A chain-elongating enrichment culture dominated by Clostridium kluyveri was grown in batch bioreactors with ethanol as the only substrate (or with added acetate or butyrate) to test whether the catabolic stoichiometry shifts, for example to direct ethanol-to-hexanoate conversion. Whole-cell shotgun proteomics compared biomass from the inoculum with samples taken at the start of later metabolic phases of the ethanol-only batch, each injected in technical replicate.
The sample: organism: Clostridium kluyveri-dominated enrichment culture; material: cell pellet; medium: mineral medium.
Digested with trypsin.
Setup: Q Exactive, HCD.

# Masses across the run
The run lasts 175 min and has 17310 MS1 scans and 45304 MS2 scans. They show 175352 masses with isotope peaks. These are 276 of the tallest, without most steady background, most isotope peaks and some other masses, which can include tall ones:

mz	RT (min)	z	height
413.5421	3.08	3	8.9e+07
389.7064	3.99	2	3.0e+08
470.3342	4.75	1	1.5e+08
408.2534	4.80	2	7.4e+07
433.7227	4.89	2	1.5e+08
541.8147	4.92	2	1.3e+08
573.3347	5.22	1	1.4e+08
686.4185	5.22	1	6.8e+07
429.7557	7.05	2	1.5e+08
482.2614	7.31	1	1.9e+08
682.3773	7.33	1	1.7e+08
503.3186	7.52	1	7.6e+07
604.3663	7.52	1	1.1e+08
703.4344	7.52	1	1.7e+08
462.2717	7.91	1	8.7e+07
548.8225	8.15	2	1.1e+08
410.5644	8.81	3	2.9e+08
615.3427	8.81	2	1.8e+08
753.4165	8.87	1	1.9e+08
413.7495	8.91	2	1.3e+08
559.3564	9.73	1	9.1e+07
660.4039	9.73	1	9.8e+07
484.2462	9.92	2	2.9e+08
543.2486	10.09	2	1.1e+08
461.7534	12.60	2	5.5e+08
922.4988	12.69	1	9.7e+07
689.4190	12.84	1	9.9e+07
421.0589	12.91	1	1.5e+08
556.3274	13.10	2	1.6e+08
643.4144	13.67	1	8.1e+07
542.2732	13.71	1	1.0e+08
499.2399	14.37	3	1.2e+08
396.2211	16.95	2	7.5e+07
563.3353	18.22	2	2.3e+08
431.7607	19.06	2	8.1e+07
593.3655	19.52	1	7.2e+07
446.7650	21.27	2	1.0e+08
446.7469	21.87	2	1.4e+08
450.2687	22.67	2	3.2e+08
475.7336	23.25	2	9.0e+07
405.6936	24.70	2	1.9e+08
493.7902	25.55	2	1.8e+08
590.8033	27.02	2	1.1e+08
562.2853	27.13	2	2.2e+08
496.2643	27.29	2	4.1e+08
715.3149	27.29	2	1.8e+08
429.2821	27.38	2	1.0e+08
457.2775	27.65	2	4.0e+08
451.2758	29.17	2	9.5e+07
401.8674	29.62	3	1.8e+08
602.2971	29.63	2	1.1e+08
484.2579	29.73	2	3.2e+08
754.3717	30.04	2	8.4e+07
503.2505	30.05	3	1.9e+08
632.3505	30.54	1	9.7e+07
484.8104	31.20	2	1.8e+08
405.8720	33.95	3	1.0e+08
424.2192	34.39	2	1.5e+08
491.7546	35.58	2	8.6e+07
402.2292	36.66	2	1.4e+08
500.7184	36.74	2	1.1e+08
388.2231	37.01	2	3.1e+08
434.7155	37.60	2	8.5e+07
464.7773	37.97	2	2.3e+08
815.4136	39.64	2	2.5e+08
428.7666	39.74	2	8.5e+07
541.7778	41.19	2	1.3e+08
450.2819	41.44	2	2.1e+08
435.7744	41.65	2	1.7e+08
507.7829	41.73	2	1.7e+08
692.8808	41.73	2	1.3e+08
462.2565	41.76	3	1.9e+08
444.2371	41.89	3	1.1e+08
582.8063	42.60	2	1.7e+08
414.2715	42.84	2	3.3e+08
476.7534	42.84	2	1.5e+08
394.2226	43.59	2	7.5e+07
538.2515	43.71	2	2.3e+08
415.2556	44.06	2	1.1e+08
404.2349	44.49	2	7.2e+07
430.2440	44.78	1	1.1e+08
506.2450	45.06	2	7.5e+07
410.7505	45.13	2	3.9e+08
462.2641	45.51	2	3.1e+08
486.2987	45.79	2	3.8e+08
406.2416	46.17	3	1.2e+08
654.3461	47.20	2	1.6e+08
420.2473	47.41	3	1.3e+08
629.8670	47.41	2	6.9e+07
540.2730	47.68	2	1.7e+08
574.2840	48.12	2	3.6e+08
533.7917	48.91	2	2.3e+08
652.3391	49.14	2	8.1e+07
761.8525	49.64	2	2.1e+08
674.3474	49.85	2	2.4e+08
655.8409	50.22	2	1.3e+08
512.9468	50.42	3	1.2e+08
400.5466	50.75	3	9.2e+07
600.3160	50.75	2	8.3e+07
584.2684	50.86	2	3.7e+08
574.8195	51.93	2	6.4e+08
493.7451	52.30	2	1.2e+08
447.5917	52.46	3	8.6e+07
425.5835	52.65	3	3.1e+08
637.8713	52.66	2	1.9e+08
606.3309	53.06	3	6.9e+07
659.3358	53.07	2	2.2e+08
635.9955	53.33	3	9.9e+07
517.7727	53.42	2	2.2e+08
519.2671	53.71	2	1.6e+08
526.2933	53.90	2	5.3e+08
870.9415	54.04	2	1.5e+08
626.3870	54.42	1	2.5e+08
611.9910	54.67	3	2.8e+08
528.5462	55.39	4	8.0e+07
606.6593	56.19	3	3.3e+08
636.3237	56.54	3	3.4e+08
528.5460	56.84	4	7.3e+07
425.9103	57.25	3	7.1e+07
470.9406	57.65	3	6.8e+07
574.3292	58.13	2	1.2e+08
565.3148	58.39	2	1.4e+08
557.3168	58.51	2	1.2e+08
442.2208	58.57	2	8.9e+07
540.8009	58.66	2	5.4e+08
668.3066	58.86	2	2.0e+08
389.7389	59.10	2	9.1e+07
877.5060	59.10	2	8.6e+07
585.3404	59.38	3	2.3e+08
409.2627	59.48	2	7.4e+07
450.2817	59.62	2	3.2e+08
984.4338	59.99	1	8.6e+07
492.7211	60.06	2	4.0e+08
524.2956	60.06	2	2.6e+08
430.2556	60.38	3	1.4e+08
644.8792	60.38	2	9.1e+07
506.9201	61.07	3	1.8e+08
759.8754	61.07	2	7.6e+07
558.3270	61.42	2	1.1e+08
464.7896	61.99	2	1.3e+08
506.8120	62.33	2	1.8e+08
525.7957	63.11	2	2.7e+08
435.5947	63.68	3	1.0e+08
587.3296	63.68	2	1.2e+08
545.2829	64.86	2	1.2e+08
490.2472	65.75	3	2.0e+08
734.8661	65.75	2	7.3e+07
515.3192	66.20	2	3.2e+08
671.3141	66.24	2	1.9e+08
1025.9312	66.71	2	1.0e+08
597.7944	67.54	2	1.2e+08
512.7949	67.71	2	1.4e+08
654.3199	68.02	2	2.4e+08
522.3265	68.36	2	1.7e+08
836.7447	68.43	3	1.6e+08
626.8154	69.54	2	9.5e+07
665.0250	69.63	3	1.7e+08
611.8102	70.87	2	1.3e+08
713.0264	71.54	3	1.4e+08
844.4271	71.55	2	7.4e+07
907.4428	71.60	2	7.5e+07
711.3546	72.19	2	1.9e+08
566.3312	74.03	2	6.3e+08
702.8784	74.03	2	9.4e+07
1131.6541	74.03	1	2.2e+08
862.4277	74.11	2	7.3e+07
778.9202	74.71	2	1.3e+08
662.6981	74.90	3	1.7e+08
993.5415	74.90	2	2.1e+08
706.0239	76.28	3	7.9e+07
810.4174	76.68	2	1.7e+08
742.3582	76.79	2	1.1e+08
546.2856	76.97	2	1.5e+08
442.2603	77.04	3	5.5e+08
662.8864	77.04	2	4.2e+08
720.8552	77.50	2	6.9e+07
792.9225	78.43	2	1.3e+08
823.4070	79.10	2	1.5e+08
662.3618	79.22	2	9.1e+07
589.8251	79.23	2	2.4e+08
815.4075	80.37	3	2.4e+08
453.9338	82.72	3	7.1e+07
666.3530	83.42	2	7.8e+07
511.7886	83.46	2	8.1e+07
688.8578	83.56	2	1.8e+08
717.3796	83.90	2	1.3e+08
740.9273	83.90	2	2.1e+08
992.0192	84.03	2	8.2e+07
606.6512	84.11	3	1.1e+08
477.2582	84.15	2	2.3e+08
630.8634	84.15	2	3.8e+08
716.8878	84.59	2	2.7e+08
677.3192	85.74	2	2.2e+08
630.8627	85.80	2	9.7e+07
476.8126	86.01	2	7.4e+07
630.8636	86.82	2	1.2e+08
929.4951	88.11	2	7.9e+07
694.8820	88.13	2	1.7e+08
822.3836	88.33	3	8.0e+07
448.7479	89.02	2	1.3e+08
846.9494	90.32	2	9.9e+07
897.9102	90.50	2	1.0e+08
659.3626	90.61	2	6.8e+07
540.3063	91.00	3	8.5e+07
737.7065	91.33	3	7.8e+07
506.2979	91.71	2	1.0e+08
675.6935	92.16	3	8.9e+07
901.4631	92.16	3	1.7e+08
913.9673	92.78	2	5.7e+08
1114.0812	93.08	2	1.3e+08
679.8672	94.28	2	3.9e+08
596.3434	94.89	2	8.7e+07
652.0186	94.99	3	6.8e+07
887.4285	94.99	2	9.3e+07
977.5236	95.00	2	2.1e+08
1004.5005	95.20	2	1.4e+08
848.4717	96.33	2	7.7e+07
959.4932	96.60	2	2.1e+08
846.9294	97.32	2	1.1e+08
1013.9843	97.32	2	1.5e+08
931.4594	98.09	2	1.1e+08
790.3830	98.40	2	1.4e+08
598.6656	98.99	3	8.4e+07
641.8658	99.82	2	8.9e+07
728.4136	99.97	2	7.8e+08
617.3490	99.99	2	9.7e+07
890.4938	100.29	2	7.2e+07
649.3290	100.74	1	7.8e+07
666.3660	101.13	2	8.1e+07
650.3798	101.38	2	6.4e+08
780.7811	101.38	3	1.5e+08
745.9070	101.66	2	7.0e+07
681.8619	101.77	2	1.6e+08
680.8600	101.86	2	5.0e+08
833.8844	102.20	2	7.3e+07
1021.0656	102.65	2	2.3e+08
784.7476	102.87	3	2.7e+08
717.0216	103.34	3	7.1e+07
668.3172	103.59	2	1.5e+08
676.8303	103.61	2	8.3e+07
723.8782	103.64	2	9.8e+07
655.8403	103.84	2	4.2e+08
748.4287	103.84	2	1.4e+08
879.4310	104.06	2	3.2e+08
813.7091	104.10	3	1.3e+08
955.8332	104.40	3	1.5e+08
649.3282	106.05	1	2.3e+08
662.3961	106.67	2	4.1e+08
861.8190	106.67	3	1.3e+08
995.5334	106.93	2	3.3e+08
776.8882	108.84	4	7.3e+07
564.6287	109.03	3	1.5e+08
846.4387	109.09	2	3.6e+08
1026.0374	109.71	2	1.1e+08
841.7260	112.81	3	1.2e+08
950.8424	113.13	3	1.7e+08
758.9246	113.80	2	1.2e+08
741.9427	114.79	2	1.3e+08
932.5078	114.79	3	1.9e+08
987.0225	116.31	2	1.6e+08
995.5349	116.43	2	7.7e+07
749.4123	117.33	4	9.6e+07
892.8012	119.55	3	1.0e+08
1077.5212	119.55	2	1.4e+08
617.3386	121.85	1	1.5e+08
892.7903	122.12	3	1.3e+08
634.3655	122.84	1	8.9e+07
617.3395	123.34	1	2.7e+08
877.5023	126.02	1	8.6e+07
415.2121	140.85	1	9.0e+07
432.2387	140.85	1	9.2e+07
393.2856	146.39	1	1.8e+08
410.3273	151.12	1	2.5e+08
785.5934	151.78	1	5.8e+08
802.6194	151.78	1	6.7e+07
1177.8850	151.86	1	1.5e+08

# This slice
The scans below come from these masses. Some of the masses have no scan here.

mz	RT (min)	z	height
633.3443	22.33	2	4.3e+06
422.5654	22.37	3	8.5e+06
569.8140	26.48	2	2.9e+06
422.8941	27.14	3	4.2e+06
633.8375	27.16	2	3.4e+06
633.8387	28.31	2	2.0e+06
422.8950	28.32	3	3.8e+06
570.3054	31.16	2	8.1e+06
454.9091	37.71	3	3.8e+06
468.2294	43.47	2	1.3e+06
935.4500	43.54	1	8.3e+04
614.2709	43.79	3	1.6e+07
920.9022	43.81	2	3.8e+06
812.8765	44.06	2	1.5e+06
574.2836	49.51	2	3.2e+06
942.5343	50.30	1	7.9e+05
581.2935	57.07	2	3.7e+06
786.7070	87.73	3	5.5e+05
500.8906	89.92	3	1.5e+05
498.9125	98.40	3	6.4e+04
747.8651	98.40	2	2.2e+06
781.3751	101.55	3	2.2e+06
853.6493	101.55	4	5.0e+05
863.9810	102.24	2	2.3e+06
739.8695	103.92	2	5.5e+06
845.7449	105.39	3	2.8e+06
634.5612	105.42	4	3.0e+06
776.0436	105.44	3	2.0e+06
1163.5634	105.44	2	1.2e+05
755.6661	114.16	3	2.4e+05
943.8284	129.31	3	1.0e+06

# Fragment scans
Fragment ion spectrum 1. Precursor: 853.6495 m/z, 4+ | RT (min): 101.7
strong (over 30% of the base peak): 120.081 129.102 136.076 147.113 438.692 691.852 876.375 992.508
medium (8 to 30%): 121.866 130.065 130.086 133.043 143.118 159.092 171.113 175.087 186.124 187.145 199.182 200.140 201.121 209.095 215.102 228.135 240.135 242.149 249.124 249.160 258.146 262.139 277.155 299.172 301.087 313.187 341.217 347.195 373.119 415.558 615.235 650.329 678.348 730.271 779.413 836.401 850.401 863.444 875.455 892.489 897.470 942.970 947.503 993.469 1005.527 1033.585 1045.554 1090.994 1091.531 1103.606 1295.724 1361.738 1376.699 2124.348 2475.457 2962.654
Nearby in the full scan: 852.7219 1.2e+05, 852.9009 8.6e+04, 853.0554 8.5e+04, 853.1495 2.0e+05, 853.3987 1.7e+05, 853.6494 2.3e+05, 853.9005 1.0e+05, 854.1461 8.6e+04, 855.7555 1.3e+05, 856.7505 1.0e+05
Shortlist:
  LLNAHETLPNLSNHGIC[Carbamidomethyl]VFEDGTPC[Carbamidomethyl]DLEDK selected as M+3, 75%
  LLNAHETLPNLSN[Deamidated]HGIC[Carbamidomethyl]VFEDGTPC[Carbamidomethyl]DLEDK selected as M+2, 5%
  LLNAHETLPN[Deamidated]LSNHGIC[Carbamidomethyl]VFEDGTPC[Carbamidomethyl]DLEDK selected as M+2, 5%
Deamidation and a 13C precursor both add about 1 Da.
Annotation (top candidate):
120.08: imm. F
129.10: y1-H2O+
130.09: y1-NH3+
133.04: imm. C(cam)
147.11: y1+
199.18: a2+
262.14: y2+
299.17: int LNA
341.22: b3+
373.12: int PC[Carbamidomethyl]D
438.69: y7++
678.35: b6+
730.27: int PC[Carbamidomethyl]DLED
779.41: b7+
875.46: b8-NH3+
876.38: y7+
892.49: b8+
942.97: b17++
992.51: b18++

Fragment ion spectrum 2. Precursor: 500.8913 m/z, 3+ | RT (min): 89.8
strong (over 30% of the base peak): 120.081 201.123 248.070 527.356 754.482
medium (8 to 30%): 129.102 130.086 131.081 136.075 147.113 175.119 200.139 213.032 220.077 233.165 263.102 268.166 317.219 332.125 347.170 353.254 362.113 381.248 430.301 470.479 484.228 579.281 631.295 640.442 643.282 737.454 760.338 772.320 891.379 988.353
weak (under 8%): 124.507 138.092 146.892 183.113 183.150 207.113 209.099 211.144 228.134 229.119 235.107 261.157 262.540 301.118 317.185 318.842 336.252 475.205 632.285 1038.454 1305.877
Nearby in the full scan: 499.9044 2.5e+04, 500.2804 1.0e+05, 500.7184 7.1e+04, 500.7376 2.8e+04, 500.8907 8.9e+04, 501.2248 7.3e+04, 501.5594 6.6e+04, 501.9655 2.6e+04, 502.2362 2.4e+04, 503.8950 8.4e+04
Shortlist:
  IFDSFMEFHGDR, 99%
Annotation:
120.08: imm. F
175.12: y1+
233.17: a2+
261.16: b2+
347.17: y3+
484.23: y4+
631.30: y5+
760.34: y6+
891.38: y7+
1038.45: y8+

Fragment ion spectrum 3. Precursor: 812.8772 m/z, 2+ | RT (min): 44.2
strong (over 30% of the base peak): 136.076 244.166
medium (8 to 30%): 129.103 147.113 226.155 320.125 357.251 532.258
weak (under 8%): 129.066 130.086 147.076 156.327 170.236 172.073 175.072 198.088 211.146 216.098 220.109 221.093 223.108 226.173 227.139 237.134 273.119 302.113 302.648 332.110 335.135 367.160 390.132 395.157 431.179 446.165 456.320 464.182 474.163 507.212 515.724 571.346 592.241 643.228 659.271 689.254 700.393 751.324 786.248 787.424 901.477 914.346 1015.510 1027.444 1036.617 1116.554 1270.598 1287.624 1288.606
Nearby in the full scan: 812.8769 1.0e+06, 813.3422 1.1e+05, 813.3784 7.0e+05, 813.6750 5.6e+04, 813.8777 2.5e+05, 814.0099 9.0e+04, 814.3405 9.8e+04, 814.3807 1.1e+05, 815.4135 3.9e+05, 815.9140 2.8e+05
Shortlist:
  SSYGNTNNSEDVIPK, 99%
Annotation:
129.10: y1-H2O+
130.09: y1-NH3+
136.08: imm. Y
147.08: a2+
147.11: y1+
172.07: int GN
175.07: b2+
198.09: int NT-H2O
211.15: int IP
216.10: int NT
221.09: int YG
226.16: y2-H2O+
227.14: y2-NH3+
244.17: y2+
273.12: int GNT
320.13: b3-H2O+
332.11: int SED
335.14: int YGN
357.25: y3+
367.16: a4+
395.16: b4+
431.18: int SEDV
456.32: y4+
571.35: y5+
592.24: b6-H2O+
700.39: y6+
787.42: y7+
1015.51: y9+
1116.55: y10+
1270.60: y12-NH3+
1287.62: y12+

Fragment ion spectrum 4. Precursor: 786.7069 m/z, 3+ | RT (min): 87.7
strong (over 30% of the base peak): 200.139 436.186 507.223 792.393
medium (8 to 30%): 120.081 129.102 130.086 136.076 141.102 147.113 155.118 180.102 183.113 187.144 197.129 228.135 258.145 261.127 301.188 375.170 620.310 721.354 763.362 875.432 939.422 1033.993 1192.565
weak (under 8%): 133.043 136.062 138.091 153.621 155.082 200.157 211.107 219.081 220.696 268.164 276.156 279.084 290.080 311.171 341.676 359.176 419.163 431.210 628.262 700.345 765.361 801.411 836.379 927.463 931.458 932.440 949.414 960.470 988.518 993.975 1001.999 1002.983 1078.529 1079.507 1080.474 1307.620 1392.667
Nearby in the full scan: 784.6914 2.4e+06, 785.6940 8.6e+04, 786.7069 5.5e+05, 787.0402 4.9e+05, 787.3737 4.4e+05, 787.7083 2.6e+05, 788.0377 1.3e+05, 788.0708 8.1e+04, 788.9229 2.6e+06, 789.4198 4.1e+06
Shortlist:
  NLM[Oxidation]MTRPAFGGNLM[Oxidation]ATIAC[Carbamidomethyl]EK, 60%
  NLMM[Oxidation]TRPAFGGNLM[Oxidation]ATIAC[Carbamidomethyl]EK, 35%
Too few site-determining ions to place the modification firmly.
Annotation (top candidate):
120.08: imm. F
129.10: y1-H2O+
130.09: y1-NH3+
133.04: imm. C(cam)
147.11: y1+
200.14: a2+
211.11: b2-NH3+
219.08: int M[Oxidation]A
228.14: b2+
258.15: y2-H2O+
261.13: int LM[Oxidation]
276.16: y2+
279.08: int M[Oxidation]M
290.08: int C[Carbamidomethyl]E
311.17: b3-CH4SO+
375.17: b3+
419.16: y3-NH3+
436.19: y3+
507.22: y4+
620.31: y5+
721.35: y6+
763.36: b6+
792.39: y7+
875.43: y8-CH4SO+
931.46: b8+
939.42: y8+
988.52: y9-CH4SO+
1078.53: b9+
1192.57: b11+

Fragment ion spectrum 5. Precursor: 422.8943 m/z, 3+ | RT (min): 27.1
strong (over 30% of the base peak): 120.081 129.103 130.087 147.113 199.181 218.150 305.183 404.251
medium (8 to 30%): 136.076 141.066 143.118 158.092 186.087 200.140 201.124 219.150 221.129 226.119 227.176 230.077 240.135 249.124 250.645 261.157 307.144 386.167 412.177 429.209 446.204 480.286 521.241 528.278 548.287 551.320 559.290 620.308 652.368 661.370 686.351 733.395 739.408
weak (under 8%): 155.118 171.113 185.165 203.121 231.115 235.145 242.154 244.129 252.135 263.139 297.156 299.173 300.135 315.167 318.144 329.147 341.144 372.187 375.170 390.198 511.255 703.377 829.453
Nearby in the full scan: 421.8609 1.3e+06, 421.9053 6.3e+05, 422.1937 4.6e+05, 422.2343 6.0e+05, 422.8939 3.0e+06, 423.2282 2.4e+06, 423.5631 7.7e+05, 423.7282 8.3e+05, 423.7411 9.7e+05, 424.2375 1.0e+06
Shortlist:
  AKN[Deamidated]NVSTFVSAK, 85%
  AKNN[Deamidated]VSTFVSAK, 5%
Too few site-determining ions to place the modification firmly.
Annotation (top candidate):
120.08: imm. F
129.10: y1-H2O+
130.09: y1-NH3+
147.11: y1+
200.14: b2+
201.12: y2-NH3+
218.15: y2+
221.13: int TF-CO
230.08: int N[Deamidated]N
231.12: int TF-H2O
244.13: int KN[Deamidated]
249.12: int TF
297.16: b3-H2O+
305.18: y3+
315.17: b3+
329.15: int N[Deamidated]NV
404.25: y4+
429.21: b4+
511.26: b5-NH3+
528.28: b5+
551.32: y5+
652.37: y6+

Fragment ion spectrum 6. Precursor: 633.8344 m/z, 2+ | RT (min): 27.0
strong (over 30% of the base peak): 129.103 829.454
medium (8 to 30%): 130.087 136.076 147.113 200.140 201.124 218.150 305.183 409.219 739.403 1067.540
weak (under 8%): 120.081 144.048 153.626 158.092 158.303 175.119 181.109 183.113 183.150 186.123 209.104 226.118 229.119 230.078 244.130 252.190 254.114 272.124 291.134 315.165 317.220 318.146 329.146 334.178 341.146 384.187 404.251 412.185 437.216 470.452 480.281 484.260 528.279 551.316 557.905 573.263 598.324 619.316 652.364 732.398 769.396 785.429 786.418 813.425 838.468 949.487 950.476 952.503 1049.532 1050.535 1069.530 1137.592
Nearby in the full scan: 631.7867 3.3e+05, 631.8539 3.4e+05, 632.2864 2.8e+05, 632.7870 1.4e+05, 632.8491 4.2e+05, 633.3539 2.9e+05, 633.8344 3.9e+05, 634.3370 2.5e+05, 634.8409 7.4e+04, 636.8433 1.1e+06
Same neutral mass as scan 5, in a different charge state and at about the same time. The peaks in common include that scan's b3+, b5+, y1+, y2+, y3+, y4+, y5+ and y6+.
Shortlist:
  AKN[Deamidated]NVSTFVSAK, 99%
Annotation:
120.08: imm. F
129.10: y1-H2O+
130.09: y1-NH3+
147.11: y1+
183.11: b2-NH3+
200.14: b2+
201.12: y2-NH3+
218.15: y2+
305.18: y3+
315.17: b3+
329.15: int N[Deamidated]NV
334.18: int FVS
404.25: y4+
412.19: b4-NH3+
528.28: b5+
551.32: y5+
598.32: y11++
652.36: y6+
739.40: y7+
838.47: y8+
952.50: y9+
1049.53: b10+
1067.54: y10+

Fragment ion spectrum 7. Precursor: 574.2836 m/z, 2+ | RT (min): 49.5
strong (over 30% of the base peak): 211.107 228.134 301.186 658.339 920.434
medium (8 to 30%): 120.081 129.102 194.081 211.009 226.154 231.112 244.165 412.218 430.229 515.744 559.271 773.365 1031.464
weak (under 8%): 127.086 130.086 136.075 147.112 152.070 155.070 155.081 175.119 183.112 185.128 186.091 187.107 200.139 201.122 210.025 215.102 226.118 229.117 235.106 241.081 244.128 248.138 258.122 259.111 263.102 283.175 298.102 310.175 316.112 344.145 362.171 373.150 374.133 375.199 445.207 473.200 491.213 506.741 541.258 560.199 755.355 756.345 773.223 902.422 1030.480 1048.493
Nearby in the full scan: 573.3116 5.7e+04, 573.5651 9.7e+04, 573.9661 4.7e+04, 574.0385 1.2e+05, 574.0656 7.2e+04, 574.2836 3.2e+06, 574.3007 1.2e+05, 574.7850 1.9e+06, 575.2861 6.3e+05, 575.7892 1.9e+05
Shortlist:
  VQFDVEEGPK, 99%
Annotation:
120.08: imm. F
127.09: int GP-CO
129.10: y1-H2O+
130.09: y1-NH3+
147.11: y1+
155.08: int GP
187.11: int DV-CO
200.14: a2+
201.12: int VE-CO
211.11: b2-NH3+
215.10: int DV
226.15: y2-H2O+
228.13: b2+
229.12: int VE
235.11: int FD-CO
244.17: y2+
263.10: int FD
283.18: y3-H2O+
298.10: int EEG-H2O
301.19: y3+
316.11: int EEG
344.15: int DVE
362.17: int FDV
375.20: b3+
412.22: y4-H2O+
430.23: y4+
473.20: b4-NH3+
491.21: int FDVE
515.74: y9-H2O++
541.26: y5-H2O+
559.27: y5+
658.34: y6+
755.36: y7-H2O+
756.35: y7-NH3+
773.37: y7+
902.42: y8-H2O+
920.43: y8+
1030.48: y9-H2O+
1031.46: y9-NH3+
1048.49: y9+

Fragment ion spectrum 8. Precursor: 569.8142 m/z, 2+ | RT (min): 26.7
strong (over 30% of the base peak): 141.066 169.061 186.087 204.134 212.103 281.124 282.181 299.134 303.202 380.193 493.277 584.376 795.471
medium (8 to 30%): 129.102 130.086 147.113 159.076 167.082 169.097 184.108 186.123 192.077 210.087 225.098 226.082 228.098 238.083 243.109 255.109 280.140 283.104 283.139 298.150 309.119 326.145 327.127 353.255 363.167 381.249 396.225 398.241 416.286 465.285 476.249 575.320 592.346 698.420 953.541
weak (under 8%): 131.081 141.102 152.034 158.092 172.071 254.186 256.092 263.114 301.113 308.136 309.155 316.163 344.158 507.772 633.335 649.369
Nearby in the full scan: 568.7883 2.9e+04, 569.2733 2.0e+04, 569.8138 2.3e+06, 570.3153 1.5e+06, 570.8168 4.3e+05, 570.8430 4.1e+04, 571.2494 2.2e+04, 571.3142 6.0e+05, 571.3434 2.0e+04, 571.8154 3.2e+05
Shortlist:
  ANGTPNPAIVGK, 99%
Annotation:
129.10: y1-H2O+
130.09: y1-NH3+
131.08: int GT-CO
141.07: int GT-H2O
141.10: int PA-CO
147.11: y1+
158.09: a2+
159.08: int GT
169.06: b2-NH3+
169.10: int PA
172.07: int NG
184.11: int PN-CO
186.09: b2+
186.12: y2-H2O+
204.13: y2+
212.10: int PN
225.10: b3-H2O+
226.08: b3-NH3+
243.11: b3+
282.18: int PAI
283.14: int NPA
303.20: y3+
309.16: int PNP
316.16: a4+
326.15: b4-H2O+
327.13: b4-NH3+
344.16: b4+
380.19: int PNPA
381.25: int PAIV
396.23: int NPAI
398.24: y8++
416.29: y4+
493.28: int PNPAI
584.38: y6+
592.35: int PNPAIV
698.42: y7+
795.47: y8+
953.54: y10+

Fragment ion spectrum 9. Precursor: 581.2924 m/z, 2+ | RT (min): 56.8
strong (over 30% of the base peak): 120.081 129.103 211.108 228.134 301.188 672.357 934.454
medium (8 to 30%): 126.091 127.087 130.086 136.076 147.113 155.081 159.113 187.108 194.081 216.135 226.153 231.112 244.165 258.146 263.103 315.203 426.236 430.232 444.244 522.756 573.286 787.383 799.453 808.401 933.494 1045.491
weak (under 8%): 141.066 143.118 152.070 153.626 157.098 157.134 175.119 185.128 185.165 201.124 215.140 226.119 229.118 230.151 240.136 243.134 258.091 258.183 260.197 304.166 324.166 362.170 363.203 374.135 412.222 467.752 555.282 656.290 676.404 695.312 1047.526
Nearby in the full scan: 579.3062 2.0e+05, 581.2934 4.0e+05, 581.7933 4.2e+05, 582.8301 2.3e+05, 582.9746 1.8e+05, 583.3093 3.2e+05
Relative to scan 7, this peptide measures about 14.02 Da heavier. The peaks in common include scan 7's b2+, y1+, y2+, y3+ and y4+. Shifted by that mass: that scan's y5+ to 573.29, y6+ to 672.36, y7+ to 787.38, y8+ to 934.45.
Shortlist:
  VQFDVE[Methyl]EGPK, 50%
  VQFDVEE[Methyl]GPK, 35%
Too few site-determining ions to place the modification firmly.
Annotation (top candidate):
120.08: imm. F
127.09: int GP-CO
129.10: y1-H2O+
130.09: y1-NH3+
147.11: y1+
155.08: int GP
211.11: b2-NH3+
215.14: int VE[Methyl]-CO
226.15: y2-H2O+
228.13: b2+
243.13: int VE[Methyl]
244.17: y2+
263.10: int FD
301.19: y3+
362.17: int FDV
412.22: y4-H2O+
430.23: y4+
522.76: y9-H2O++
555.28: y5-H2O+
573.29: y5+
672.36: y6+
787.38: y7+
934.45: y8+
1045.49: y9-NH3+

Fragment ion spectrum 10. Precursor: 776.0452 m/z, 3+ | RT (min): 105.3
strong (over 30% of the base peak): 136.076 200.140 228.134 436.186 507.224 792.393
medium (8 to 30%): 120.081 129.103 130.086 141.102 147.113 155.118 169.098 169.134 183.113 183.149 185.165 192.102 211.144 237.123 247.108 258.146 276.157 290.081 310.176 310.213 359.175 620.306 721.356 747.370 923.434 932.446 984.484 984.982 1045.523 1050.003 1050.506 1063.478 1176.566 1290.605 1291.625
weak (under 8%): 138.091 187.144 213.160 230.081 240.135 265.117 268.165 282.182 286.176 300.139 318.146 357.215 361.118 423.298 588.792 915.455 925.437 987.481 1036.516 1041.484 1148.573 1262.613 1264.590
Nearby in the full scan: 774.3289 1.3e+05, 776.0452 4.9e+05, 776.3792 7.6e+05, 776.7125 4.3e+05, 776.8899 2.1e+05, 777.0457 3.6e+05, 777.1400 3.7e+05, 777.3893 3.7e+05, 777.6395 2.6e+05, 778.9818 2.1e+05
Shortlist:
  NLMMTRPAFGGNLMATIAC[Carbamidomethyl]EK, 99%
Annotation:
120.08: imm. F
129.10: y1-H2O+
130.09: y1-NH3+
141.10: int PA-CO
147.11: y1+
169.10: int PA
200.14: a2+
228.13: b2+
258.15: y2-H2O+
268.17: int ATI-H2O
276.16: y2+
286.18: int ATI
290.08: int C[Carbamidomethyl]E
357.22: int ATIA
359.18: b3+
361.12: int AC[Carbamidomethyl]E
436.19: y3+
507.22: y4+
588.79: b11++
620.31: y5+
721.36: y6+
747.37: b6+
792.39: y7+
915.46: b8+
923.43: y8+
984.48: y18++
984.98: y18++ 13C
1036.52: y9+
1041.48: y19-NH3++
1050.00: y19++
1050.51: y19++ 13C
1148.57: a11+
1176.57: b11+
1262.61: a12+
1290.61: b12+

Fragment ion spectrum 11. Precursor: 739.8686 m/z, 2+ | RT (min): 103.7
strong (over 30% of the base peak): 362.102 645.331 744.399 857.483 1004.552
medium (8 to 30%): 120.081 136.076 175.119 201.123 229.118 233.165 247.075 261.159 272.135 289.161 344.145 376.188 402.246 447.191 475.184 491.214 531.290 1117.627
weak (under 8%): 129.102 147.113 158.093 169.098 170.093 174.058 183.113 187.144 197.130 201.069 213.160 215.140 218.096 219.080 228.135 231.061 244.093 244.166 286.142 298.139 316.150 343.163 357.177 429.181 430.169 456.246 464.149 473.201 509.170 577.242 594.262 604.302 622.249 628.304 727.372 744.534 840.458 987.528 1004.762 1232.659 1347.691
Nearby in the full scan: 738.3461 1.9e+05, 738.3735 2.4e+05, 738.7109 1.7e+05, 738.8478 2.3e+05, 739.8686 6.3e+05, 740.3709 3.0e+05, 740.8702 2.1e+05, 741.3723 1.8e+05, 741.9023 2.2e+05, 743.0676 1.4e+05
Shortlist:
  MDDLFLVNEINR, 99%
Annotation:
120.08: imm. F
158.09: y1-NH3+
175.12: y1+
201.12: int DL-CO
213.16: int LV
219.08: a2+
228.14: int IN
229.12: int DL
231.06: int DD
233.17: int LF-CO
244.09: int NE
247.08: b2+
261.16: int LF
272.14: y2-NH3+
289.16: y2+
343.16: int VNE
344.15: int DDL
357.18: int NEI
362.10: b3+
376.19: int DLF
402.25: y3+
447.19: a4+
456.25: int LVNE
475.18: b4+
491.21: int DDLF
531.29: y4+
594.26: a5+
622.25: b5+
628.30: y5-NH3+
645.33: y5+
727.37: y6-NH3+
744.40: y6+
840.46: y7-NH3+
857.48: y7+
987.53: y8-NH3+
1004.55: y8+
1117.63: y9+
1232.66: y10+
1347.69: y11+

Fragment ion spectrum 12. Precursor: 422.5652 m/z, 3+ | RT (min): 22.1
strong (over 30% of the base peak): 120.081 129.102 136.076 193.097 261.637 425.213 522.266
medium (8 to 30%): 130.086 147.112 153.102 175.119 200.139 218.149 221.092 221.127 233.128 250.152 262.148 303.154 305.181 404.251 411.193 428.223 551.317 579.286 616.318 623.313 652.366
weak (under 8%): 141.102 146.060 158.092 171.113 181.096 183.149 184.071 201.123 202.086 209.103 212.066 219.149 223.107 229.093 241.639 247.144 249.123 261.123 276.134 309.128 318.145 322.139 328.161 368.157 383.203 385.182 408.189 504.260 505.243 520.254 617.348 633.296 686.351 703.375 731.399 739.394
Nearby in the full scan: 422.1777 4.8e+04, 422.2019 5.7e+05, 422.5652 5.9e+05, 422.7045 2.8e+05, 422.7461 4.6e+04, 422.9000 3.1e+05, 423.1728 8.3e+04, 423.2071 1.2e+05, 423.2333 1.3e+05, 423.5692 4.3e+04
Against scan 6, this peptide measures about 0.98 Da lighter. The peaks in common include that scan's b2+, y1+, y2+, y3+, y4+, y5+, y6+ and y7+.
Shortlist:
  AKNNVSTFVSAK, 99%
Annotation:
120.08: imm. F
129.10: y1-H2O+
130.09: y1-NH3+
147.11: y1+
200.14: b2+
201.12: y2-NH3+
218.15: y2+
305.18: y3+
328.16: int NNV
404.25: y4+
411.19: b4-NH3+
428.22: b4+
551.32: y5+
652.37: y6+
739.39: y7+

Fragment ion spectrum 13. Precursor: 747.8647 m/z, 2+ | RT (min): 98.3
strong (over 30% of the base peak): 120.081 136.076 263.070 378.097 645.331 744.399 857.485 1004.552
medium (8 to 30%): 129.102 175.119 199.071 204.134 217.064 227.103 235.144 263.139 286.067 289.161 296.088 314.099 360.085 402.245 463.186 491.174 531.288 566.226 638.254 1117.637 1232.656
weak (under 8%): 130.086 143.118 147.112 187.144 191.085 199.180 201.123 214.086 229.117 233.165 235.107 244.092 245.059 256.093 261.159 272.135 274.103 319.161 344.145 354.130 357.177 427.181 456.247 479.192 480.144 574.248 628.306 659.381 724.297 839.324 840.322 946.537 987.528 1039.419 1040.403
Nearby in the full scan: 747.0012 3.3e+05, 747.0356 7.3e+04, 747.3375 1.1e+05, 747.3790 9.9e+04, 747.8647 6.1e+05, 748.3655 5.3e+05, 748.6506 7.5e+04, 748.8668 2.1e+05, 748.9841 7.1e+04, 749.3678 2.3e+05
Compared with scan 11, the neutral mass is about 15.99 Da heavier. Recurring here: that scan's y3+, y4+, y5+, y6+, y7+, y8+, y9+ and y10+. Shifted by that mass: scan 11's b2+ to 263.07, b3+ to 378.10, b5+ to 638.25.
Shortlist:
  M[Oxidation]DDLFLVNEINR, 99%
Annotation:
120.08: imm. F
175.12: y1+
199.07: b2-CH4SO+
201.12: int DL-CO
229.12: int DL
233.17: int LF-CO
244.09: int NE
245.06: b2-H2O+
261.16: int LF
263.07: b2+
272.14: y2-NH3+
289.16: y2+
314.10: b3-CH4SO+
344.15: int DDL
357.18: int NEI
360.09: b3-H2O+
378.10: b3+
402.25: y3+
427.18: b4-CH4SO+
456.25: int LVNE
531.29: y4+
574.25: b5-CH4SO+
628.31: y5-NH3+
638.25: b5+
645.33: y5+
744.40: y6+
857.49: y7+
987.53: y8-NH3+
1004.55: y8+
1117.64: y9+
1232.66: y10+

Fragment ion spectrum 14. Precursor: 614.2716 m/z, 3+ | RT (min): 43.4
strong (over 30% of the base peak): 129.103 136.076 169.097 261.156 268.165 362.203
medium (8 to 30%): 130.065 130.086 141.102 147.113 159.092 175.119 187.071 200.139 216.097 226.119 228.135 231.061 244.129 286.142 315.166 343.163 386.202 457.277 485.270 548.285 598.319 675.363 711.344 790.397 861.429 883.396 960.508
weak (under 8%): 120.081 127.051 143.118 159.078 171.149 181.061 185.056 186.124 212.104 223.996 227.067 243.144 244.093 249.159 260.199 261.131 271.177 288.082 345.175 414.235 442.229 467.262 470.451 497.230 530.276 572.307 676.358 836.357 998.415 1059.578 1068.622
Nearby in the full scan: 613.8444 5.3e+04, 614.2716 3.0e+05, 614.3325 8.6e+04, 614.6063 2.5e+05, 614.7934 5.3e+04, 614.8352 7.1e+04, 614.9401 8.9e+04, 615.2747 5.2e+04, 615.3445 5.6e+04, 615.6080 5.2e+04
Shortlist:
  AKDAVQDDDGDYWTNK, 99%
Annotation:
129.10: y1-H2O+
130.09: y1-NH3+
136.08: imm. Y
147.11: y1+
159.09: imm. W
200.14: b2+
243.14: b5++
244.13: y2-NH3+
261.16: y2+
286.14: int DAV
288.08: int DDG
315.17: b3+
343.16: int VQD
345.18: y3-NH3+
362.20: y3+
386.20: b4+
414.24: int KDAV
457.28: a5+
467.26: b5-H2O+
485.27: b5+
530.28: y4-H2O+
548.29: y4+
711.34: y5+
883.40: y7+
998.42: y8+

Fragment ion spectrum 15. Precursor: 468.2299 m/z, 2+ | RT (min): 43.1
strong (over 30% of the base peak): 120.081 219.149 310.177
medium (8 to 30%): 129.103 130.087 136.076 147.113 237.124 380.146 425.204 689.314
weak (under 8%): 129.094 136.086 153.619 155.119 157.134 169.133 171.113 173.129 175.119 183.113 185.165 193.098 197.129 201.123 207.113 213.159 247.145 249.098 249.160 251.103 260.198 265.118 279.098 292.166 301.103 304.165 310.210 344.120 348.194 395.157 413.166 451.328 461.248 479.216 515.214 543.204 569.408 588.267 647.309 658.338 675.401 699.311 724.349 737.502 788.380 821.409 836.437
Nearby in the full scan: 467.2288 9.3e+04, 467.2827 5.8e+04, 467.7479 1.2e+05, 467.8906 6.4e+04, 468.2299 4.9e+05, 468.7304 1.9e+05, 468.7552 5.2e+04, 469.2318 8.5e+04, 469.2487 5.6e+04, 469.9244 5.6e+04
Shortlist:
  FVTYDYK, 99%
Annotation:
120.08: imm. F
129.10: y1-H2O+
130.09: y1-NH3+
136.08: imm. Y
147.11: y1+
173.13: int VT-CO
183.11: int VT-H2O
201.12: int VT
219.15: a2+
237.12: int TY-CO
247.15: b2+
251.10: int YD-CO
265.12: int TY
279.10: int YD
292.17: y2-H2O+
310.18: y2+
348.19: b3+
380.15: int TYD
425.20: y3+
479.22: int VTYD
588.27: y4+
689.31: y5+
788.38: y6+

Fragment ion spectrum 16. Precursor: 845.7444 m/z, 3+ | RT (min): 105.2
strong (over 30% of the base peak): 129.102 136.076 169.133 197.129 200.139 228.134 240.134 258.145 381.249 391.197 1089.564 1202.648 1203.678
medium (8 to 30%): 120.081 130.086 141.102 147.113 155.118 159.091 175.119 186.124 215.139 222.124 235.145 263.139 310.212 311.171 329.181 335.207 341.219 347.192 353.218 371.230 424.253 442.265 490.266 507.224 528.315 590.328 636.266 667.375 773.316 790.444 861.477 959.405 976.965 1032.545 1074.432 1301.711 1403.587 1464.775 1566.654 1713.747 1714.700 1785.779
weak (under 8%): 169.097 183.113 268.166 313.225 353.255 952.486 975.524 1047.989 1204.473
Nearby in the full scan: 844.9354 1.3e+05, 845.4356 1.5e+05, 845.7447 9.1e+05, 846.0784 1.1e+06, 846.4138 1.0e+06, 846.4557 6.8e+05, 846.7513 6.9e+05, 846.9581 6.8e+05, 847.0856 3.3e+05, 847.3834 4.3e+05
Shortlist:
  EKLAPVLAFYTVEDWHEAC[Carbamidomethyl]EK, 98%
Annotation:
120.08: imm. F
129.10: y1-H2O+
130.09: y1-NH3+
136.08: imm. Y
147.11: y1+
159.09: imm. W
240.13: b2-H2O+
258.15: b2+
268.17: int APV
310.21: int PVL
313.23: int KLA
353.22: b3-H2O+
371.23: b3+
381.25: int LAPV
424.25: b4-H2O+
442.27: b4+
507.22: y4+
528.32: int PVLAF
636.27: y5+
959.41: y7+
1074.43: y8+
1403.59: y11+
1566.65: y12+

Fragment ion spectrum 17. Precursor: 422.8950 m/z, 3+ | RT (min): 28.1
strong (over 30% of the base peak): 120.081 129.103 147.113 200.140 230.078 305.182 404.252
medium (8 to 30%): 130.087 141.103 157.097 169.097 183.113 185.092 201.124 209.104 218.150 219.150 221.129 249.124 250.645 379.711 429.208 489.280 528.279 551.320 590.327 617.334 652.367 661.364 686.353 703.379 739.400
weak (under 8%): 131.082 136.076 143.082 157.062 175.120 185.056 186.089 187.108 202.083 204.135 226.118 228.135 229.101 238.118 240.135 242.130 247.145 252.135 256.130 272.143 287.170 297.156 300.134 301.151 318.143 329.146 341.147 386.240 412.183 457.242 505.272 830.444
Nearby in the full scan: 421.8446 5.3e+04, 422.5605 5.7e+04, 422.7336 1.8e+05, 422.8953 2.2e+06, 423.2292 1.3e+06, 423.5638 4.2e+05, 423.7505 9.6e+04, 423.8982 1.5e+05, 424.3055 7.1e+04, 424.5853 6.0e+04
The same precursor as scan 5. A modification may sit on another residue here, which would move the fragments between the two sites. The peaks in common include that scan's b4+, b5+, y1+, y2+, y3+, y4+, y5+ and y6+.
Shortlist:
  AKNN[Deamidated]VSTFVSAK, 50%
  AKN[Deamidated]NVSTFVSAK, 40%
Too few site-determining ions to place the modification firmly.
Annotation (top candidate):
120.08: imm. F
129.10: y1-H2O+
130.09: y1-NH3+
147.11: y1+
169.10: int VS-H2O
183.11: b2-NH3+
187.11: int VS
200.14: b2+
201.12: y2-NH3+
202.08: int NN[Deamidated]-CO
218.15: y2+
219.15: int FV-CO
221.13: int TF-CO
230.08: int NN[Deamidated]
247.15: int FV
249.12: int TF
256.13: b5-NH3++
287.17: y3-H2O+
297.16: b3-NH3+
305.18: y3+
329.15: int NN[Deamidated]V
386.24: y4-H2O+
404.25: y4+
412.18: b4-NH3+
429.21: b4+
457.24: int KNN[Deamidated]V
528.28: b5+
551.32: y5+
652.37: y6+
739.40: y7+

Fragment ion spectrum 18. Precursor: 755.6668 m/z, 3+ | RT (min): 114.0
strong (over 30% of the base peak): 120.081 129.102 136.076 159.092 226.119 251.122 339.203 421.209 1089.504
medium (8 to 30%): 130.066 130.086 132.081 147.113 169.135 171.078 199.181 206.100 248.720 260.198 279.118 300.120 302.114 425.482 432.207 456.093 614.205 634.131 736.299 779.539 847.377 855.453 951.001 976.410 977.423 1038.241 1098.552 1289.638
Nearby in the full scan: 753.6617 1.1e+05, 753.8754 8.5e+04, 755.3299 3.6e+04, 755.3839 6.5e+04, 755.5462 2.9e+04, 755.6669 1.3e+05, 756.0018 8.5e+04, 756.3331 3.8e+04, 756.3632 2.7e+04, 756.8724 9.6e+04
Shortlist:
  MFTSEYTDTVIEHFMC[Carbamidomethyl]PR selected as M+1, 90%
Annotation:
120.08: imm. F
136.08: imm. Y
251.12: a2+
279.12: b2+
432.21: y3+
847.38: y6+
976.41: y7+
1089.50: y8+
1289.64: y10+

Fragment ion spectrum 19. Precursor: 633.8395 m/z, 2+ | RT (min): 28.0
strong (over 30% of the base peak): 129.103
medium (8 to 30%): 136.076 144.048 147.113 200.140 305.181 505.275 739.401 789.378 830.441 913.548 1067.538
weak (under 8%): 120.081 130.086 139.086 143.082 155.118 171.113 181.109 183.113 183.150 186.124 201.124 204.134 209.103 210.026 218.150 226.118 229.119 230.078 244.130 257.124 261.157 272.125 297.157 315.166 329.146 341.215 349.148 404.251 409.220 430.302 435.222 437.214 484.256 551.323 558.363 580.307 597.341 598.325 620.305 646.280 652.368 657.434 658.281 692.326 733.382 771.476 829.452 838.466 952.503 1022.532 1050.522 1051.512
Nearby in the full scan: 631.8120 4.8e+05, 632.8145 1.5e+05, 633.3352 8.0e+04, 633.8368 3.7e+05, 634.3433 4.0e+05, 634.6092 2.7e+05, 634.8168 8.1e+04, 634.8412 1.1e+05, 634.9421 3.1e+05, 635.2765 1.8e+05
The same neutral mass as scan 5, in a different charge state. The peaks in common include scan 5's b2+, b3+, y1+, y2+, y3+, y4+, y5+ and y6+.
Shortlist:
  AKN[Deamidated]NVSTFVSAK, 99%
Annotation:
120.08: imm. F
129.10: y1-H2O+
130.09: y1-NH3+
147.11: y1+
183.11: b2-NH3+
200.14: b2+
201.12: y2-NH3+
218.15: y2+
297.16: b3-H2O+
305.18: y3+
315.17: b3+
329.15: int N[Deamidated]NV
404.25: y4+
435.22: int VSTF
551.32: y5+
598.33: y11++
652.37: y6+
739.40: y7+
838.47: y8+
952.50: y9+
1050.52: y10-NH3+
1067.54: y10+

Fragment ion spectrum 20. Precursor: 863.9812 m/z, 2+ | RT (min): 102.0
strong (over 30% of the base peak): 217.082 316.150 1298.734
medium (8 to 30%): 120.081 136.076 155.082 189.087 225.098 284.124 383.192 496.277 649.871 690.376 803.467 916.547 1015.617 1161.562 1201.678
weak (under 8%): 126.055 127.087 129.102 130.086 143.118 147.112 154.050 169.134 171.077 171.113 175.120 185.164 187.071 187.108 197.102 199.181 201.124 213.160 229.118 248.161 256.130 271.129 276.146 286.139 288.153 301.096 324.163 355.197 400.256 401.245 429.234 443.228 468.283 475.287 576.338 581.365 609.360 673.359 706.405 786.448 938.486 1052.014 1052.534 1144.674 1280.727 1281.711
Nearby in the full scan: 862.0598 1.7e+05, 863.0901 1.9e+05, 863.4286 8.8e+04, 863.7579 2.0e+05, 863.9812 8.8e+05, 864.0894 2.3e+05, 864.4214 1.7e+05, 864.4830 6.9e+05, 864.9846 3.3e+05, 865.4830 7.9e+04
Shortlist:
  SEVLPGEVLLNTNLTK, 99%
Annotation:
127.09: int PG-CO
129.10: y1-H2O+
130.09: y1-NH3+
147.11: y1+
155.08: int PG
185.16: int VL-CO
187.07: int GE
189.09: a2+
201.12: int EV-CO
213.16: int VL
217.08: b2+
229.12: int EV
248.16: y2+
284.12: int PGE
286.14: int GEV
288.15: a3+
316.15: b3+
383.19: int PGEV
429.23: b4+
443.23: int LNTN
475.29: y4+
496.28: int PGEVL
576.34: y5+
609.36: int PGEVLL
649.87: y12++
673.36: y6-NH3+
690.38: y6+
706.41: y13++
803.47: y7+
916.55: y8+
1015.62: y9+
1201.68: y11+
1280.73: y12-H2O+
1281.71: y12-NH3+
1298.73: y12+

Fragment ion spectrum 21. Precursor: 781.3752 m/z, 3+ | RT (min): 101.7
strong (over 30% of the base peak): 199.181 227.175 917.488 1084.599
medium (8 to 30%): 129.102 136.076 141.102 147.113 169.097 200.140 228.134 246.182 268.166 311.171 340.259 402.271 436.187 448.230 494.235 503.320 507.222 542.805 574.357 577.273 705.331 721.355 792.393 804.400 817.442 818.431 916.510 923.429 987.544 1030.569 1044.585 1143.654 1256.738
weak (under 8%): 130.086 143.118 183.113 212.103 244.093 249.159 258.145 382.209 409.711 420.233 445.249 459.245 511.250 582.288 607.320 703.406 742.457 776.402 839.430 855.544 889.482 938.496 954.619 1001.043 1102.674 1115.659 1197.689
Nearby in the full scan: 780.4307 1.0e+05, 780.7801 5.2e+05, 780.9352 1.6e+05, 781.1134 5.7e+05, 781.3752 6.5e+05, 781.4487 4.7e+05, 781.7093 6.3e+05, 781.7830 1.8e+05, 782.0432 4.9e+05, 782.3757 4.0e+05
Relative to scan 10, the neutral mass is about 15.99 Da heavier. Recurring here: that scan's b2+, y1+, y3+, y4+, y6+, y7+ and y8+.
Shortlist:
  NLMM[Oxidation]TRPAFGGNLMATIAC[Carbamidomethyl]EK, 60%
  NLM[Oxidation]MTRPAFGGNLMATIAC[Carbamidomethyl]EK, 30%
Too few site-determining ions to place the modification firmly.
Annotation (top candidate):
129.10: y1-H2O+
130.09: y1-NH3+
147.11: y1+
200.14: a2+
228.13: b2+
258.15: y2-H2O+
436.19: y3+
507.22: y4+
721.36: y6+
792.39: y7+
923.43: y8+
Probable second peptide in the scan: LLLPNVHEQVIPAVNEATGVVK [z=3] - b2+ 227.18, y2+ 246.18, b3+ 340.26, y4+ 402.27, y5+ 503.32, y6+ 574.36, y8+ 817.44, y9+ 916.51, y10+ 987.54, b9+ 1044.59, y11+ 1084.60, b10+ 1143.65, y12+ 1197.69, b11+ 1256.74

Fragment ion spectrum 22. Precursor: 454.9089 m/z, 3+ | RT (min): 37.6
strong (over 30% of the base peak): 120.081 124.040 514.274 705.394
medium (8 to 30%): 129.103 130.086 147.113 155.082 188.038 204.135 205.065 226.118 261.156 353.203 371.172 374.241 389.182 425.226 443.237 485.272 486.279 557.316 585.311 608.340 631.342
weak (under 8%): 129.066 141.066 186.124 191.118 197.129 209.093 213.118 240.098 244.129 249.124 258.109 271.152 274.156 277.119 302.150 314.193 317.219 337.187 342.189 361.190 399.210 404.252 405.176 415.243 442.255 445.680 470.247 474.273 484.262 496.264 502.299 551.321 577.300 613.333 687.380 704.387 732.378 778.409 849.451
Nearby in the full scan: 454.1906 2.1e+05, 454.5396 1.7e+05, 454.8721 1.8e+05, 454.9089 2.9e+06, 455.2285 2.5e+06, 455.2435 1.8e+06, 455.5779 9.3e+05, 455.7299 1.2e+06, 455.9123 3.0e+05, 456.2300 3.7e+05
Shortlist:
  RGGATAAFEQLNK, 99%
Annotation:
120.08: imm. F
129.10: y1-H2O+
130.09: y1-NH3+
147.11: y1+
213.12: b5-H2O++
244.13: y2-NH3+
261.16: y2+
271.15: b3+
314.19: a4+
342.19: b4+
374.24: y3+
405.18: int FEQ
415.24: a5+
425.23: y7++
443.24: b5+
485.27: y4-NH3+
486.28: a6+
496.26: b6-H2O+
502.30: y4+
514.27: b6+
557.32: a7+
585.31: b7+
613.33: y5-H2O+
631.34: y5+
704.39: a8+
732.38: b8+
778.41: y6+
849.45: y7+

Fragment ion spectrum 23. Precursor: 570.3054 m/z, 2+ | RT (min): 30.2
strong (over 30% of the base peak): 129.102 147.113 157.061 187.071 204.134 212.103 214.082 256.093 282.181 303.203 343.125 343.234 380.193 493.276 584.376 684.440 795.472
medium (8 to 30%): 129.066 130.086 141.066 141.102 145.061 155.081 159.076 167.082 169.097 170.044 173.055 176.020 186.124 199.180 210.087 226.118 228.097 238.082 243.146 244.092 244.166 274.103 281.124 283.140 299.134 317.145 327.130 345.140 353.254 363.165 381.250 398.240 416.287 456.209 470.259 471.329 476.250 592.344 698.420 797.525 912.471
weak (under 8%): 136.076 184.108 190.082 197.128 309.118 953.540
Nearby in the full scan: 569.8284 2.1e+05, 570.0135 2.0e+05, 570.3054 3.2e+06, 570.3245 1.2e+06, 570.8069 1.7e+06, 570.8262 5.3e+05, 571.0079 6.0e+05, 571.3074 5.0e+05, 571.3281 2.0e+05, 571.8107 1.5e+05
Compared with scan 8, this peptide measures about 0.98 Da heavier. Recurring here: that scan's y2+, y3+, y4+, y6+, y7+, y8+, y8++ and y10+. Shifted by that mass: scan 8's b2+ to 187.07, b3+ to 244.09, b4+ to 345.14.
Shortlist:
  AN[Deamidated]GTPNPAIVGK, 95%
Annotation:
129.10: y1-H2O+
130.09: y1-NH3+
147.11: y1+
159.08: a2+
170.04: b2-NH3+
186.12: y2-H2O+
187.07: b2+
204.13: y2+
244.09: b3+
256.09: int N[Deamidated]GT-H2O
274.10: int N[Deamidated]GT
282.18: int PAI
283.14: int NPA
303.20: y3+
317.15: a4+
327.13: b4-H2O+
345.14: b4+
380.19: int PNPA
381.25: int PAIV
398.24: y8++
416.29: y4+
493.28: int PNPAI
584.38: y6+
592.34: int PNPAIV
698.42: y7+
795.47: y8+
953.54: y10+

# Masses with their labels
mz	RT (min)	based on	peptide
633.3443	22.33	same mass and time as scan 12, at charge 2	AKNNVSTFVSAK
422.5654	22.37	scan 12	AKNNVSTFVSAK
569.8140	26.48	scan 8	ANGTPNPAIVGK
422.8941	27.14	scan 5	AKN[Deamidated]NVSTFVSAK (site uncertain)
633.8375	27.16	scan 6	AKN[Deamidated]NVSTFVSAK
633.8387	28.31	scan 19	AKN[Deamidated]NVSTFVSAK
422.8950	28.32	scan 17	AKNN[Deamidated]VSTFVSAK (site uncertain)
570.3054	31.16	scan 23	AN[Deamidated]GTPNPAIVGK
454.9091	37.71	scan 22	RGGATAAFEQLNK
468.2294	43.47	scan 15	FVTYDYK
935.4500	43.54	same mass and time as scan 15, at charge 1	FVTYDYK
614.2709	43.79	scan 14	AKDAVQDDDGDYWTNK
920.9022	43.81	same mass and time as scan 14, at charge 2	AKDAVQDDDGDYWTNK
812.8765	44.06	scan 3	SSYGNTNNSEDVIPK
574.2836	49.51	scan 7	VQFDVEEGPK
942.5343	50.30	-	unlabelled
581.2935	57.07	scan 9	VQFDVE[Methyl]EGPK (site uncertain)
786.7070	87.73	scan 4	NLM[Oxidation]MTRPAFGGNLM[Oxidation]ATIAC[Carbamidomethyl]EK (site uncertain)
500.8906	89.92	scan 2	IFDSFMEFHGDR
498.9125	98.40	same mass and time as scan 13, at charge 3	M[Oxidation]DDLFLVNEINR
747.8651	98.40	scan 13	M[Oxidation]DDLFLVNEINR
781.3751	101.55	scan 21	NLMM[Oxidation]TRPAFGGNLMATIAC[Carbamidomethyl]EK (site uncertain)
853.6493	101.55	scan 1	LLNAHETLPNLSNHGIC[Carbamidomethyl]VFEDGTPC[Carbamidomethyl]DLEDK selected as M+3 (uncertain)
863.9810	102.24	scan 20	SEVLPGEVLLNTNLTK
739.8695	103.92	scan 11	MDDLFLVNEINR
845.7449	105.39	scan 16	EKLAPVLAFYTVEDWHEAC[Carbamidomethyl]EK
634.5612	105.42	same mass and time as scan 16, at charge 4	EKLAPVLAFYTVEDWHEAC[Carbamidomethyl]EK
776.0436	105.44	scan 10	NLMMTRPAFGGNLMATIAC[Carbamidomethyl]EK
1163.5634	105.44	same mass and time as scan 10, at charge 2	NLMMTRPAFGGNLMATIAC[Carbamidomethyl]EK
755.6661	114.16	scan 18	MFTSEYTDTVIEHFMC[Carbamidomethyl]PR selected as M+1
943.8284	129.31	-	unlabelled